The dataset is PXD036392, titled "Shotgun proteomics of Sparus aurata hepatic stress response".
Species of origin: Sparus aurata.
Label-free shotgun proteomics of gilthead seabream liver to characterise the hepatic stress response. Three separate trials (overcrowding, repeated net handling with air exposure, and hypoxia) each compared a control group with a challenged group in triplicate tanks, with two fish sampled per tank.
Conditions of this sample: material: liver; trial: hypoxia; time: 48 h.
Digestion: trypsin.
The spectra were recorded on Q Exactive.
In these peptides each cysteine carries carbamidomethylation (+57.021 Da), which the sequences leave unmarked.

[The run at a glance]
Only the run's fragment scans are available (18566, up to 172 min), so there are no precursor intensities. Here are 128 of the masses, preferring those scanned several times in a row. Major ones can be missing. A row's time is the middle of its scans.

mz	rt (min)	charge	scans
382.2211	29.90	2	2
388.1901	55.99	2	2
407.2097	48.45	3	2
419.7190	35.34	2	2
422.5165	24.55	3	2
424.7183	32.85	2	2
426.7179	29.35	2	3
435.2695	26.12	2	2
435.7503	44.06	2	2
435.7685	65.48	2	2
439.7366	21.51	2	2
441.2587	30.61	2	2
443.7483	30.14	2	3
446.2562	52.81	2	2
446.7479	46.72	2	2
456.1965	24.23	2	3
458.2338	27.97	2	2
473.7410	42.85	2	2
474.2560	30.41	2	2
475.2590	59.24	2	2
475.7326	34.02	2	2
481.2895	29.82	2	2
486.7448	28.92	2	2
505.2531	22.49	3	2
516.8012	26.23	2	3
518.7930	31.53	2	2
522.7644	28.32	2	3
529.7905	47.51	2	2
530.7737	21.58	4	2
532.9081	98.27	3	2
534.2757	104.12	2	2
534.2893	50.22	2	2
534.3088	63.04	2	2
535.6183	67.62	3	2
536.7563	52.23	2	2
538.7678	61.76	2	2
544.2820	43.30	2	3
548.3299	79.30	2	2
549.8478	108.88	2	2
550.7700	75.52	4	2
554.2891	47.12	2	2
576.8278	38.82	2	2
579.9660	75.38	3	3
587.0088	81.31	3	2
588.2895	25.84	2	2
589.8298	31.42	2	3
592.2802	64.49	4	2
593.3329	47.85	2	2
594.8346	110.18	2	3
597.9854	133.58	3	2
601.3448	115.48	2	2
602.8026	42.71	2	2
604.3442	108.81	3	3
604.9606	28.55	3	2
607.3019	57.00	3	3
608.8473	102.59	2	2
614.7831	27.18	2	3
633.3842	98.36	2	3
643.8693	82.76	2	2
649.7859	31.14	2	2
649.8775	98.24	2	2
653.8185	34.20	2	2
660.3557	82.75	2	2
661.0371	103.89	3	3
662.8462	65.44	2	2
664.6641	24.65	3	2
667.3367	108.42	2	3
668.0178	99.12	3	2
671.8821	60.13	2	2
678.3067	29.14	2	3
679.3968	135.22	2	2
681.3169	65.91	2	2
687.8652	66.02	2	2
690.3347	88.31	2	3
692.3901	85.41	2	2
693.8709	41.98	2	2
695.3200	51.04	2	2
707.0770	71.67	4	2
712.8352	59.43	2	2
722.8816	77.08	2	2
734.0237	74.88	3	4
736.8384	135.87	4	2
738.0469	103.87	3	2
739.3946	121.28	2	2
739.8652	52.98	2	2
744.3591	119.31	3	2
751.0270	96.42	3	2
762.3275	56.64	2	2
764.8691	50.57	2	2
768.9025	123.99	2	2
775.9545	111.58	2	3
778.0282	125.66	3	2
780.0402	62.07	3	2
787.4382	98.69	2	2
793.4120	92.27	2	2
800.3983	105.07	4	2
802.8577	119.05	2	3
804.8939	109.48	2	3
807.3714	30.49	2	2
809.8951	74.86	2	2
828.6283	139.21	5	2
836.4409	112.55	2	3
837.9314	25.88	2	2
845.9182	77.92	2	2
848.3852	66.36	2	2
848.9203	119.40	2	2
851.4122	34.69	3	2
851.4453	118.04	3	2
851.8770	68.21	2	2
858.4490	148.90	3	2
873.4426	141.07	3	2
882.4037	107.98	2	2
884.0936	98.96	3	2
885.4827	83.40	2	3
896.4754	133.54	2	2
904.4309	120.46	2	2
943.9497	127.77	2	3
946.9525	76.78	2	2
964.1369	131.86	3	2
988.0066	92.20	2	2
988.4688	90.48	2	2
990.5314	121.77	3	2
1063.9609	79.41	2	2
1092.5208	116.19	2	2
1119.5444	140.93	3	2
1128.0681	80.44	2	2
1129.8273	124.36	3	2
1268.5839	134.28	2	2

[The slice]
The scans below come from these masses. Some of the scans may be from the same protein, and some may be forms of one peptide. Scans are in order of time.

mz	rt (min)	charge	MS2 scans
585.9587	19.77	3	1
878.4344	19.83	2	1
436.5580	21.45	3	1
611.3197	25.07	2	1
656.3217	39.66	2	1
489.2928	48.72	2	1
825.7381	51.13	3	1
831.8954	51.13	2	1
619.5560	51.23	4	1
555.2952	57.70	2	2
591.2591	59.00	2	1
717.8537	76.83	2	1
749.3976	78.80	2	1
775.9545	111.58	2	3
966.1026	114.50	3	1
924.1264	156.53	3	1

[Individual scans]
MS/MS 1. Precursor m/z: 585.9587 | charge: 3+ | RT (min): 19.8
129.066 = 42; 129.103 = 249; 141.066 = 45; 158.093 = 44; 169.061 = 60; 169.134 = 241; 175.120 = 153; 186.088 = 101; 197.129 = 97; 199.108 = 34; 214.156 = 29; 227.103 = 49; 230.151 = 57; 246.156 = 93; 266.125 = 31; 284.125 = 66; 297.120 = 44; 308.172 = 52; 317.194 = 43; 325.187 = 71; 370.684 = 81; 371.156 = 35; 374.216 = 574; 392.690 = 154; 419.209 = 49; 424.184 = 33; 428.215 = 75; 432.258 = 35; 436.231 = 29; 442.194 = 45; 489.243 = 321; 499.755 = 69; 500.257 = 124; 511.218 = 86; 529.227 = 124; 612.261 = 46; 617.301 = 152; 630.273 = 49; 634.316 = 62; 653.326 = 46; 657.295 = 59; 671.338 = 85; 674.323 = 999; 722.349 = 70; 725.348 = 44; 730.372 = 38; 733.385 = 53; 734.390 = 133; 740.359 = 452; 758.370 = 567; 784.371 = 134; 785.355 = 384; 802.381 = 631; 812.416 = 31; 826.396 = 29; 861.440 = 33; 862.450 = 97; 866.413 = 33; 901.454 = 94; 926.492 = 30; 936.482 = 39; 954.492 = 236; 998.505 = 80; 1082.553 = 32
What each peak is:
175.120 y1+
246.156 y2+
317.194 y3+
374.216 y4+
489.243 y5+
617.301 y6+
674.323 y7+
802.381 y8+
901.454 y9+
998.505 y10+
499.755 y10++
230.151 b2+
671.338 b7+
758.370 b8+
428.215 b9++
954.492 b10+
1082.553 b11+
634.316 b13++
158.093 y1-NH3+
657.295 y7-NH3+
784.371 y8-H2O+
785.355 y8-NH3+
392.690 y8-H2O++
653.326 b7-H2O+
740.359 b8-H2O+
370.684 b8-H2O++
419.209 b9-H2O++
936.482 b10-H2O+
730.372 a8+
926.492 a10+
129.066 internal GA
169.134 internal PV-CO
186.088 internal QG
197.129 internal PV
199.108 internal TP
227.103 internal PE
284.125 internal PEG
325.187 internal PVQ
371.156 internal PEGS
442.194 internal PEGSA
529.227 internal PEGSAS
Possible peptides:
- KTPEGSASPVQGQDGAAR	confident, 99%
From: Mitochondrial import receptor subunit TOM70 (TOMM70, A0A671WCC5)

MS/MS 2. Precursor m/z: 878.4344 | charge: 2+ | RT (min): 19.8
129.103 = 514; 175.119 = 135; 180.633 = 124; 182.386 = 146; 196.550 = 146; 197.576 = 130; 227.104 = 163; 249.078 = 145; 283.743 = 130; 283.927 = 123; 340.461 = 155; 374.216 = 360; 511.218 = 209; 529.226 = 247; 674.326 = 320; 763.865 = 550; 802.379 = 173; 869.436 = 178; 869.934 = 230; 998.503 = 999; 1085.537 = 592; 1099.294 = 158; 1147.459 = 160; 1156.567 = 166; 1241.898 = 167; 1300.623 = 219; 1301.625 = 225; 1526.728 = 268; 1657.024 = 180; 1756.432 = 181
The same neutral mass as scan 1, in a different charge state and at about the same time. The peaks in common include scan 1's y1+, y4+, y7+, y8+ and y10+.
What each peak is:
175.119 y1+
374.216 y4+
674.326 y7+
802.379 y8+
998.503 y10+
1085.537 y11+
1156.567 y12+
1300.623 y14+
1526.728 y16+
763.865 y16++
869.436 parent-H2O++
869.934 parent-NH3++
227.104 internal PE
529.226 internal PEGSAS
1301.625 y14+ M+1
Possible peptides:
- KTPEGSASPVQGQDGAAR	confident, 99%
From: Mitochondrial import receptor subunit TOM70 (TOMM70, A0A671WCC5)

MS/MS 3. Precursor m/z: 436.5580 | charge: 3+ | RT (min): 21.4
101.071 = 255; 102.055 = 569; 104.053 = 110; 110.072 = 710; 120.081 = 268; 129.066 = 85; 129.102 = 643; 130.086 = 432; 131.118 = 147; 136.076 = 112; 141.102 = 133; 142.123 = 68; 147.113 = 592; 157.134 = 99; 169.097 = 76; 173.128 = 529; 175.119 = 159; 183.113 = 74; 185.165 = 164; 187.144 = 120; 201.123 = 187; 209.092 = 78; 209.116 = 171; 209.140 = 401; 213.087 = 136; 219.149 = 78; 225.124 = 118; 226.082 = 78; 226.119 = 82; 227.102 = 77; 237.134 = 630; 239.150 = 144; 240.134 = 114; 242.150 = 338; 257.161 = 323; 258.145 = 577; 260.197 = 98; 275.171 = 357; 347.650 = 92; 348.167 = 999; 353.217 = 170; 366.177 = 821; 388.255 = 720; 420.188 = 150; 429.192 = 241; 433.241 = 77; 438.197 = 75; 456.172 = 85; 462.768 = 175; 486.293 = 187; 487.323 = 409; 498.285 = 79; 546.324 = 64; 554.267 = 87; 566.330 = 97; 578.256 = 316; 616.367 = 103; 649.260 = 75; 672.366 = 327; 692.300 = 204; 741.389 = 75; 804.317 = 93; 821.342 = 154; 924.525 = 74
What each peak is:
147.113 y1+
275.171 y2+
388.255 y3+
487.323 y4+
616.367 y5+
237.134 b2+
366.177 b3+
578.256 b5+
692.300 b6+
821.342 b7+
129.102 y1-H2O+
130.086 y1-NH3+
257.161 y2-H2O+
258.145 y2-NH3+
348.167 b3-H2O+
804.317 b7-NH3+
209.140 a2+
209.092 internal EP-H2O
213.087 internal PD
227.102 internal EP
242.150 internal IQ
456.172 internal EPDN
101.071 imm. Q
102.055 imm. E
110.072 imm. H
Possible peptides:
- HVEPDNEVIQK	confident, 99%
From: Hydroxyacylglutathione hydrolase, mitochondrial (HAGH, A0A671YDA6)

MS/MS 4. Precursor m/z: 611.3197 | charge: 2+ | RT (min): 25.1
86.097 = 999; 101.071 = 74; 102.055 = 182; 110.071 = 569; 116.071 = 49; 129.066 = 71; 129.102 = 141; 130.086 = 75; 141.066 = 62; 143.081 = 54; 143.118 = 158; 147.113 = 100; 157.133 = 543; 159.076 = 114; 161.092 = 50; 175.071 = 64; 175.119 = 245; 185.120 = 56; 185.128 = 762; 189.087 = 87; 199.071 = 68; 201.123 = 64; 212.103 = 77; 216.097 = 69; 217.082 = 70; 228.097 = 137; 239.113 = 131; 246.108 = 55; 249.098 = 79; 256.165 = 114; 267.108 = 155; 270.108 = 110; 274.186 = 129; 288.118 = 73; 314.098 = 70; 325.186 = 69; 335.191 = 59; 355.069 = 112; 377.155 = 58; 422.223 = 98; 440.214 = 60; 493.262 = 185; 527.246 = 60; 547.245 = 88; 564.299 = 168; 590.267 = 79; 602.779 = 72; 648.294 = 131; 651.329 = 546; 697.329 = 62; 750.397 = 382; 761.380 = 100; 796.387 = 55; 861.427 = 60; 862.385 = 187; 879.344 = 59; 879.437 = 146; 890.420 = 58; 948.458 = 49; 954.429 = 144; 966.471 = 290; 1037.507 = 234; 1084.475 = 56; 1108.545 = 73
What each peak is:
147.113 y1+
335.191 y3+
422.223 y4+
493.262 y5+
564.299 y6+
651.329 y7+
750.397 y8+
879.437 y9+
966.471 y10+
1037.507 y11+
1108.545 y12+
185.128 b2+
256.165 b3+
129.102 y1-H2O+
130.086 y1-NH3+
861.427 y9-H2O+
948.458 y10-H2O+
325.186 b4-H2O+
157.133 a2+
141.066 internal AS-H2O
143.081 internal AA
159.076 internal AS
161.092 internal ST-CO
175.071 internal SS
189.087 internal ST
199.071 internal SE-H2O
217.082 internal SE
228.097 internal ASS-H2O
246.108 internal ASS
270.108 internal ASE-H2O
288.118 internal ASE
86.097 imm. L/I
102.055 imm. E
Possible peptides:
- LAASEVSAASSTK	confident, 99%
From: Echinoderm microtubule-associated protein-like 4 (LOC115597163, A0A671XXX1)
Looks chimeric with: DSEELTNEER (2+, m/z 611.27): y1+ 175.119, y4+ 547.245, y5+ 648.294, y6+ 761.380, y7+ 890.420

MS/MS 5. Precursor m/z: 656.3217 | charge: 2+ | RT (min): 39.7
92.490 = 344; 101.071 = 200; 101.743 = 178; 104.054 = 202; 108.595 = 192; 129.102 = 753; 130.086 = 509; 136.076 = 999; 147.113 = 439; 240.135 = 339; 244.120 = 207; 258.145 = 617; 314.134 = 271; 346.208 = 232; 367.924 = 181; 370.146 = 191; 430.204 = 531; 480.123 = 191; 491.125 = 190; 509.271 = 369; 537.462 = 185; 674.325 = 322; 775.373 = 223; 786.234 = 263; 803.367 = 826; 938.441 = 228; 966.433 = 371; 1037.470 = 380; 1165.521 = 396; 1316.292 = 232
What each peak is:
147.113 y1+
346.208 y3+
509.271 y4+
430.204 b4+
674.325 b6+
803.367 b7+
966.433 b8+
1037.470 b9+
1165.521 b10+
129.102 y1-H2O+
130.086 y1-NH3+
258.145 y2-NH3+
775.373 a7+
938.441 a8+
101.071 imm. Q
104.054 imm. M
136.076 imm. Y
Possible peptides:
- GRTDLMEYAQK	confident, 99%
From: Argininosuccinate synthase (ASS1, A0A671YST2)

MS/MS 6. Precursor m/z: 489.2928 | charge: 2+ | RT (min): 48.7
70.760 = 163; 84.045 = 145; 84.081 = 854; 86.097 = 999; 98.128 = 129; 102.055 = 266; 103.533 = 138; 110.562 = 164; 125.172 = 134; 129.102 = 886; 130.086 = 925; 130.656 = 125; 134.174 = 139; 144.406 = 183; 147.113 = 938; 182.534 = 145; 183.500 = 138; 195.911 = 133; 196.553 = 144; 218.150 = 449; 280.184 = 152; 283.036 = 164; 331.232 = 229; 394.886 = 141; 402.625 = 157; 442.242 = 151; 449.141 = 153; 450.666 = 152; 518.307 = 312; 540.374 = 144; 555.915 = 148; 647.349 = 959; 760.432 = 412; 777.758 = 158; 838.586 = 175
What each peak is:
147.113 y1+
218.150 y2+
331.232 y3+
518.307 b4+
647.349 b5+
760.432 b6+
129.102 y1-H2O+
130.086 y1-NH3+
84.045 imm. E-H2O
84.081 imm. K-NH3
86.097 imm. L/I
102.055 imm. E
Possible peptides:
- RFTIELAK	leaning, 75%
From: glutamate dehydrogenase [NAD(P)(+)] (GLUD2, A0A671YX47), if the peptide is right

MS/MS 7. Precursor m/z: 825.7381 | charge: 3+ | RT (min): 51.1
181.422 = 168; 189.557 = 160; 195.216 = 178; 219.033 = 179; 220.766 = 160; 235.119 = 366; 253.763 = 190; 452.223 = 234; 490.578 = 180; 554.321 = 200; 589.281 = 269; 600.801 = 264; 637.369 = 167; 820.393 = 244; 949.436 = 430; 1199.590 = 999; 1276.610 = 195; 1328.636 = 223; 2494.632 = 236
What each peak is:
452.223 y3+
589.281 y4+
1199.590 y10+
1328.636 y11+
235.119 b2+
820.393 b8+
949.436 b9+
1276.610 b12+
Possible peptides:
- HPGVTVDNEVVEPSGQQLHNYR	fairly confident, 90%
From: Histamine N-methyltransferase (hnmt, A0A671XNE4)

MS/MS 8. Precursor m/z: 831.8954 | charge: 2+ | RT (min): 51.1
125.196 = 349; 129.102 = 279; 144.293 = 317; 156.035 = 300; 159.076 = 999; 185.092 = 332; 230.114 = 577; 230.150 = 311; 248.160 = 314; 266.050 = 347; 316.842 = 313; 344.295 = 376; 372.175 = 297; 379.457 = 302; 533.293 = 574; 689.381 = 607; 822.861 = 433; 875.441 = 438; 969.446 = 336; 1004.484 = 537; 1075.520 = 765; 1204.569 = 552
What each peak is:
248.160 y2+
533.293 y5+
689.381 y7+
875.441 y9+
1004.484 y10+
1075.520 y11+
1204.569 y12+
159.076 b2+
230.114 b3+
129.102 y1-H2O+
230.150 y2-H2O+
Possible peptides:
- SAATGAEAEADGVADVTK	confident, 99%
From: Methionine aminopeptidase 2 (METAP2, A0A671WX45)

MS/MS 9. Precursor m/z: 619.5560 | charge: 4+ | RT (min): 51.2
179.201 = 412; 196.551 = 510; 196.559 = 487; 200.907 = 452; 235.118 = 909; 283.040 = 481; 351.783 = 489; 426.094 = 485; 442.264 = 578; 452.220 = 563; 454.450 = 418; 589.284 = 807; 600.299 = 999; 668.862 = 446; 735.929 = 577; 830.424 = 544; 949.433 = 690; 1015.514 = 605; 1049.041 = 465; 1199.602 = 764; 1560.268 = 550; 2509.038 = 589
The same neutral mass as scan 7, at another charge and at about the same time. Shared peaks include scan 7's b2+, b9+, y3+, y4+ and y10+.
What each peak is:
452.220 y3+
589.284 y4+
830.424 y6+
1015.514 y8+
1199.602 y10+
600.299 y10++
235.118 b2+
949.433 b9+
Possible peptides:
- HPGVTVDNEVVEPSGQQLHNYR	fairly confident, 90%
From: Histamine N-methyltransferase (hnmt, A0A671XNE4)

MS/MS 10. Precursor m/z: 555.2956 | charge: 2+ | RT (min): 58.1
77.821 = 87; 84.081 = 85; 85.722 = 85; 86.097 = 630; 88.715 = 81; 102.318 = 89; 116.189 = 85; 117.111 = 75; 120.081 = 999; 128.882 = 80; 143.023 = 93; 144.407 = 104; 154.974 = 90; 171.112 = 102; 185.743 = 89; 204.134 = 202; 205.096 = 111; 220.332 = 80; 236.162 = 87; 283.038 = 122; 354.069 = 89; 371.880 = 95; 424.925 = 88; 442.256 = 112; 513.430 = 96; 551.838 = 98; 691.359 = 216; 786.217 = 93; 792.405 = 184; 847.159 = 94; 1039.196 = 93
What each peak is:
204.134 y2+
691.359 y7+
792.405 y8+
171.112 b2+
205.096 internal GF
84.081 imm. K-NH3
86.097 imm. L/I
120.081 imm. F
Possible peptides:
- LGFTGSTEIGK	fairly confident, 90%
From: Aldehyde dehydrogenase 1 family member L1 (ALDH1L1, A0A671UEE5)

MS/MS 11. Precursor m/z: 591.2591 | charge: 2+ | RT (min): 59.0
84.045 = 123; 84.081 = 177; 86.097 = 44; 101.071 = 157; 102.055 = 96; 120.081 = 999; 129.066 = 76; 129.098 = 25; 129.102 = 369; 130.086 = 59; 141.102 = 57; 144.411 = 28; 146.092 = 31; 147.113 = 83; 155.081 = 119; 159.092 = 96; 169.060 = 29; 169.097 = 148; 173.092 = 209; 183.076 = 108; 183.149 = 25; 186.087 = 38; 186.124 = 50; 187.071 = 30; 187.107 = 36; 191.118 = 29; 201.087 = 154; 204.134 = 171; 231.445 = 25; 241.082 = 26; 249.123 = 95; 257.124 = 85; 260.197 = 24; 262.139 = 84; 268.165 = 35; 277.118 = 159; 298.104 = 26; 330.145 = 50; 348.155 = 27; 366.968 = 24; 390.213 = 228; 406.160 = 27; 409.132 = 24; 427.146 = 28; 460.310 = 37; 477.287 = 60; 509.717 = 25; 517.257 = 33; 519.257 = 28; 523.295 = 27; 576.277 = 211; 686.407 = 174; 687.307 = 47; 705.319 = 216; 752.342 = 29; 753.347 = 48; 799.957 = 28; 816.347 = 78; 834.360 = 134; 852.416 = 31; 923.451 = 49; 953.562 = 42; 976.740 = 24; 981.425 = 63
What each peak is:
147.113 y1+
204.134 y2+
390.213 y3+
519.257 y4+
576.277 y5+
705.319 y6+
834.360 y7+
981.425 y8+
201.087 b2+
348.155 b3+
129.102 y1-H2O+
130.086 y1-NH3+
186.124 y2-H2O+
187.107 y2-NH3+
687.307 y6-H2O+
816.347 y7-H2O+
183.076 b2-H2O+
330.145 b3-H2O+
102.055 a1+
173.092 a2+
169.060 internal EG-H2O
187.071 internal EG
249.123 internal FE-CO
277.118 internal FE
406.160 internal FEE
84.045 imm. E-H2O
84.081 imm. K-NH3
120.081 imm. F
159.092 imm. W
Possible peptides:
- EAFEEGEWGK	confident, 99%
From: Aldehyde dehydrogenase 1 family member L1 (ALDH1L1, A0A671UEE5)

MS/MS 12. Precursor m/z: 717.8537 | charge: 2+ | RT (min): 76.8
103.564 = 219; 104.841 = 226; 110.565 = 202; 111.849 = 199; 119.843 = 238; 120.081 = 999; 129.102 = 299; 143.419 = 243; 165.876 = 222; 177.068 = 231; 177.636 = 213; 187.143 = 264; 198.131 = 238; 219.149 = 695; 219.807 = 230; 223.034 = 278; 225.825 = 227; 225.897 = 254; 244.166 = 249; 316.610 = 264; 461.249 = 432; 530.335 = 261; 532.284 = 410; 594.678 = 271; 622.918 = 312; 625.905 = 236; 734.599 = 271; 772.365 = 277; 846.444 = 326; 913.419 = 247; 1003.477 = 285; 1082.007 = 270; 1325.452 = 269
What each peak is:
461.249 y3+
532.284 y4+
1003.477 y8+
129.102 y1-H2O+
772.365 y6-NH3+
219.149 a2+
120.081 imm. F
Possible peptides:
- VFNADVQEAWQK	fairly confident, 90%
From: a variant or close relative of Ba1 globin, like (HBE1, A0A671UR14)

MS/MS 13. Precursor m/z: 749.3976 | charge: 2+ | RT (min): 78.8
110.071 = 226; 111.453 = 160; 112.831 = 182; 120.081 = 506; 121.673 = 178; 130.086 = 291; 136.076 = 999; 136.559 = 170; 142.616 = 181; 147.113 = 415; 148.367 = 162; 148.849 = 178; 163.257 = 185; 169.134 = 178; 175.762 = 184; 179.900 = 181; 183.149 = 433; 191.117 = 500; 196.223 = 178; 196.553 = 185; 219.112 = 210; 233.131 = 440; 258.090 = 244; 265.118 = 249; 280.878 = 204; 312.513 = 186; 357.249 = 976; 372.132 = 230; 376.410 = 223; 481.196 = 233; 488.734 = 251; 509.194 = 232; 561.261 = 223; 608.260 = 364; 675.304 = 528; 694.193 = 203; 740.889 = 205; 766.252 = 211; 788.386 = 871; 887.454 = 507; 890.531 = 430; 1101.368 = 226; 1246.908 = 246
What each peak is:
147.113 y1+
357.249 y3+
890.531 y8+
258.090 b2+
372.132 b3+
509.194 b4+
608.260 b5+
130.086 y1-NH3+
488.734 b9-H2O++
481.196 a4+
740.889 parent-NH3++
110.071 imm. H
120.081 imm. F
Possible peptides:
- PCNHVLSVSFPIK	confident, 99%
From: glutamate dehydrogenase [NAD(P)(+)] (GLUD2, A0A671YX47)

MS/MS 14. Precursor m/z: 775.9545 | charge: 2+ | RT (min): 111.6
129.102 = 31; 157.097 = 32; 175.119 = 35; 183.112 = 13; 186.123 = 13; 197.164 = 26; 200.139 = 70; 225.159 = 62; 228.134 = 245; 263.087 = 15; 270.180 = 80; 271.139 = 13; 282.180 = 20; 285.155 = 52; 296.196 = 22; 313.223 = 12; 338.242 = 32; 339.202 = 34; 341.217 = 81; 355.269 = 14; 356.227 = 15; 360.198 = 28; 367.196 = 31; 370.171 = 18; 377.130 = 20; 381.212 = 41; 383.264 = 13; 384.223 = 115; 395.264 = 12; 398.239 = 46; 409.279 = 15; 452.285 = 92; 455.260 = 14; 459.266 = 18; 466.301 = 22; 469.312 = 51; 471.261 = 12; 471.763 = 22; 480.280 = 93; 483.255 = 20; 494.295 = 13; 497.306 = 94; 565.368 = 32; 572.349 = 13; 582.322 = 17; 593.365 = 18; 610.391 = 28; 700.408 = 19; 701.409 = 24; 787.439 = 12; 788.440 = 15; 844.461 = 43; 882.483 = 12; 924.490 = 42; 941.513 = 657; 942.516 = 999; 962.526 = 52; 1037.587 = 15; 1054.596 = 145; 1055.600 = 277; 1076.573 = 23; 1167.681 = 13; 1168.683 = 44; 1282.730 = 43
What each peak is:
175.119 y1+
360.198 y3+
459.266 y4+
572.349 y5+
700.408 y7+
787.439 y8+
844.461 y9+
941.513 y10+
471.261 y10++
1054.596 y11+
1167.681 y12+
157.097 b2+
270.180 b3+
384.223 b4+
497.306 b5+
610.391 b6+
924.490 y10-NH3+
367.196 b4-NH3+
480.280 b5-NH3+
593.365 b6-NH3+
962.526 b11-NH3+
129.102 a2+
356.227 a4+
469.312 a5+
285.155 internal VGQ
341.217 internal INI
370.171 internal PGSGA
398.239 internal LVGQ
483.255 internal PGSGAL
Possible peptides:
- GVINILPGSGALVGQR	confident, 99%
From: Aldehyde dehydrogenase 1 family member L1 (ALDH1L1, A0A671UEE5)

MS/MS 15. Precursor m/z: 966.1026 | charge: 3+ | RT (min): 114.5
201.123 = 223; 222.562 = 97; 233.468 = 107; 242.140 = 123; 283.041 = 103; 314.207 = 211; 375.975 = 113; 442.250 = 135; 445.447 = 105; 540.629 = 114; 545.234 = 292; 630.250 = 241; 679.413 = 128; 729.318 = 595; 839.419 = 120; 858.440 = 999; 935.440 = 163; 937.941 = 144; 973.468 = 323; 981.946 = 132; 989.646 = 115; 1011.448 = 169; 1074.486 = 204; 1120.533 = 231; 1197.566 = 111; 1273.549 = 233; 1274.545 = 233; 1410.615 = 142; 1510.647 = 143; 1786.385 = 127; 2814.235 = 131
What each peak is:
858.440 y8+
973.468 y9+
1120.533 y10+
1510.647 y13+
630.250 b5+
729.318 b6+
1011.448 b9+
1273.549 b11+
1274.545 b22-H2O++
545.234 internal PNAFD
Possible peptides:
- YEEHAVPNAFDITECFDPNSQTGVR	fairly confident, 90%
From: Histamine N-methyltransferase (hnmt, A0A671XNE4)

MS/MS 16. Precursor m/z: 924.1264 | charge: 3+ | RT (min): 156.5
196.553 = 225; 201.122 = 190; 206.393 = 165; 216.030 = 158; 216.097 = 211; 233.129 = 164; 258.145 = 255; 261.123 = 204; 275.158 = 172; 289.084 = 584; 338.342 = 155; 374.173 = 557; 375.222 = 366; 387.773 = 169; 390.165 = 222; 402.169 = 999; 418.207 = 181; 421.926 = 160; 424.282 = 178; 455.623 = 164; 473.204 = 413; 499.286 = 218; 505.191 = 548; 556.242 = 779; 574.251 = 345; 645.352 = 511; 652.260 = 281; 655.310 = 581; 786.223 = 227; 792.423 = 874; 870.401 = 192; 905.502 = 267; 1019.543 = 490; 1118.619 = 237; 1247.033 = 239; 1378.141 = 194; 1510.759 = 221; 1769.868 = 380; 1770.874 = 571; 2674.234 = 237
What each peak is:
375.222 y3+
645.352 y6+
792.423 y7+
905.502 y8+
1019.543 y9+
1118.619 y10+
1769.868 y15+
289.084 b2+
402.169 b3+
473.204 b4+
574.251 b5+
258.145 y2-H2O+
556.242 b5-H2O+
655.310 b6-H2O+
870.401 b8-H2O+
374.173 a3+
201.122 internal TV
216.097 internal NT
233.129 internal PY-CO
261.123 internal PY
390.165 internal PYE
418.207 internal FGNV
505.191 internal PYED
652.260 internal PYEDF
1770.874 y15+ M+1
Possible peptides:
- [Acetyl]-MDIATVNTLPYEDFVNIFGNVVEK	fairly confident, 90%
From: 2-oxo-4-hydroxy-4-carboxy-5-ureidoimidazoline decarboxylase (urad, A0A671TX04)

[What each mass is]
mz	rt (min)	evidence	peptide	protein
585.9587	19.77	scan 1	KTPEGSASPVQGQDGAAR	TOMM70
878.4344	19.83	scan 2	KTPEGSASPVQGQDGAAR	TOMM70
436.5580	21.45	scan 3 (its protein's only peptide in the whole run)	HVEPDNEVIQK	HAGH (rests on one peptide)
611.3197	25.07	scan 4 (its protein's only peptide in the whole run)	LAASEVSAASSTK	Echinoderm microtubule-associated protein-like 4 (A0A671XXX1) (rests on one peptide)
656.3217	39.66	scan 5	GRTDLMEYAQK	ASS1
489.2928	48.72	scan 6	RFTIELAK (uncertain)	GLUD2, if the peptide is right
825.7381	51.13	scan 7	HPGVTVDNEVVEPSGQQLHNYR	hnmt
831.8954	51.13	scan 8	SAATGAEAEADGVADVTK	METAP2
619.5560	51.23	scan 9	HPGVTVDNEVVEPSGQQLHNYR	hnmt
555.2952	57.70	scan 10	LGFTGSTEIGK	ALDH1L1
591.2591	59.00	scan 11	EAFEEGEWGK	ALDH1L1
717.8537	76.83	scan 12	VFNADVQEAWQK	a variant or close relative of HBE1
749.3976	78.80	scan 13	PCNHVLSVSFPIK	GLUD2
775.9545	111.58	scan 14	GVINILPGSGALVGQR	ALDH1L1
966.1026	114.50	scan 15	YEEHAVPNAFDITECFDPNSQTGVR	hnmt
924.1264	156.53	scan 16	[Acetyl]-MDIATVNTLPYEDFVNIFGNVVEK	urad

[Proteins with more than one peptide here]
- Scans 7, 9 and 15: 2 peptides of Histamine N-methyltransferase (hnmt, A0A671XNE4). These scans cover residues 78-99 and 463-487 of its 539 residues.
- Scans 10, 11 and 14: 3 peptides of Aldehyde dehydrogenase 1 family member L1 (ALDH1L1, A0A671UEE5). These scans cover residues 518-527, 669-684 and 694-704 of its 950 residues.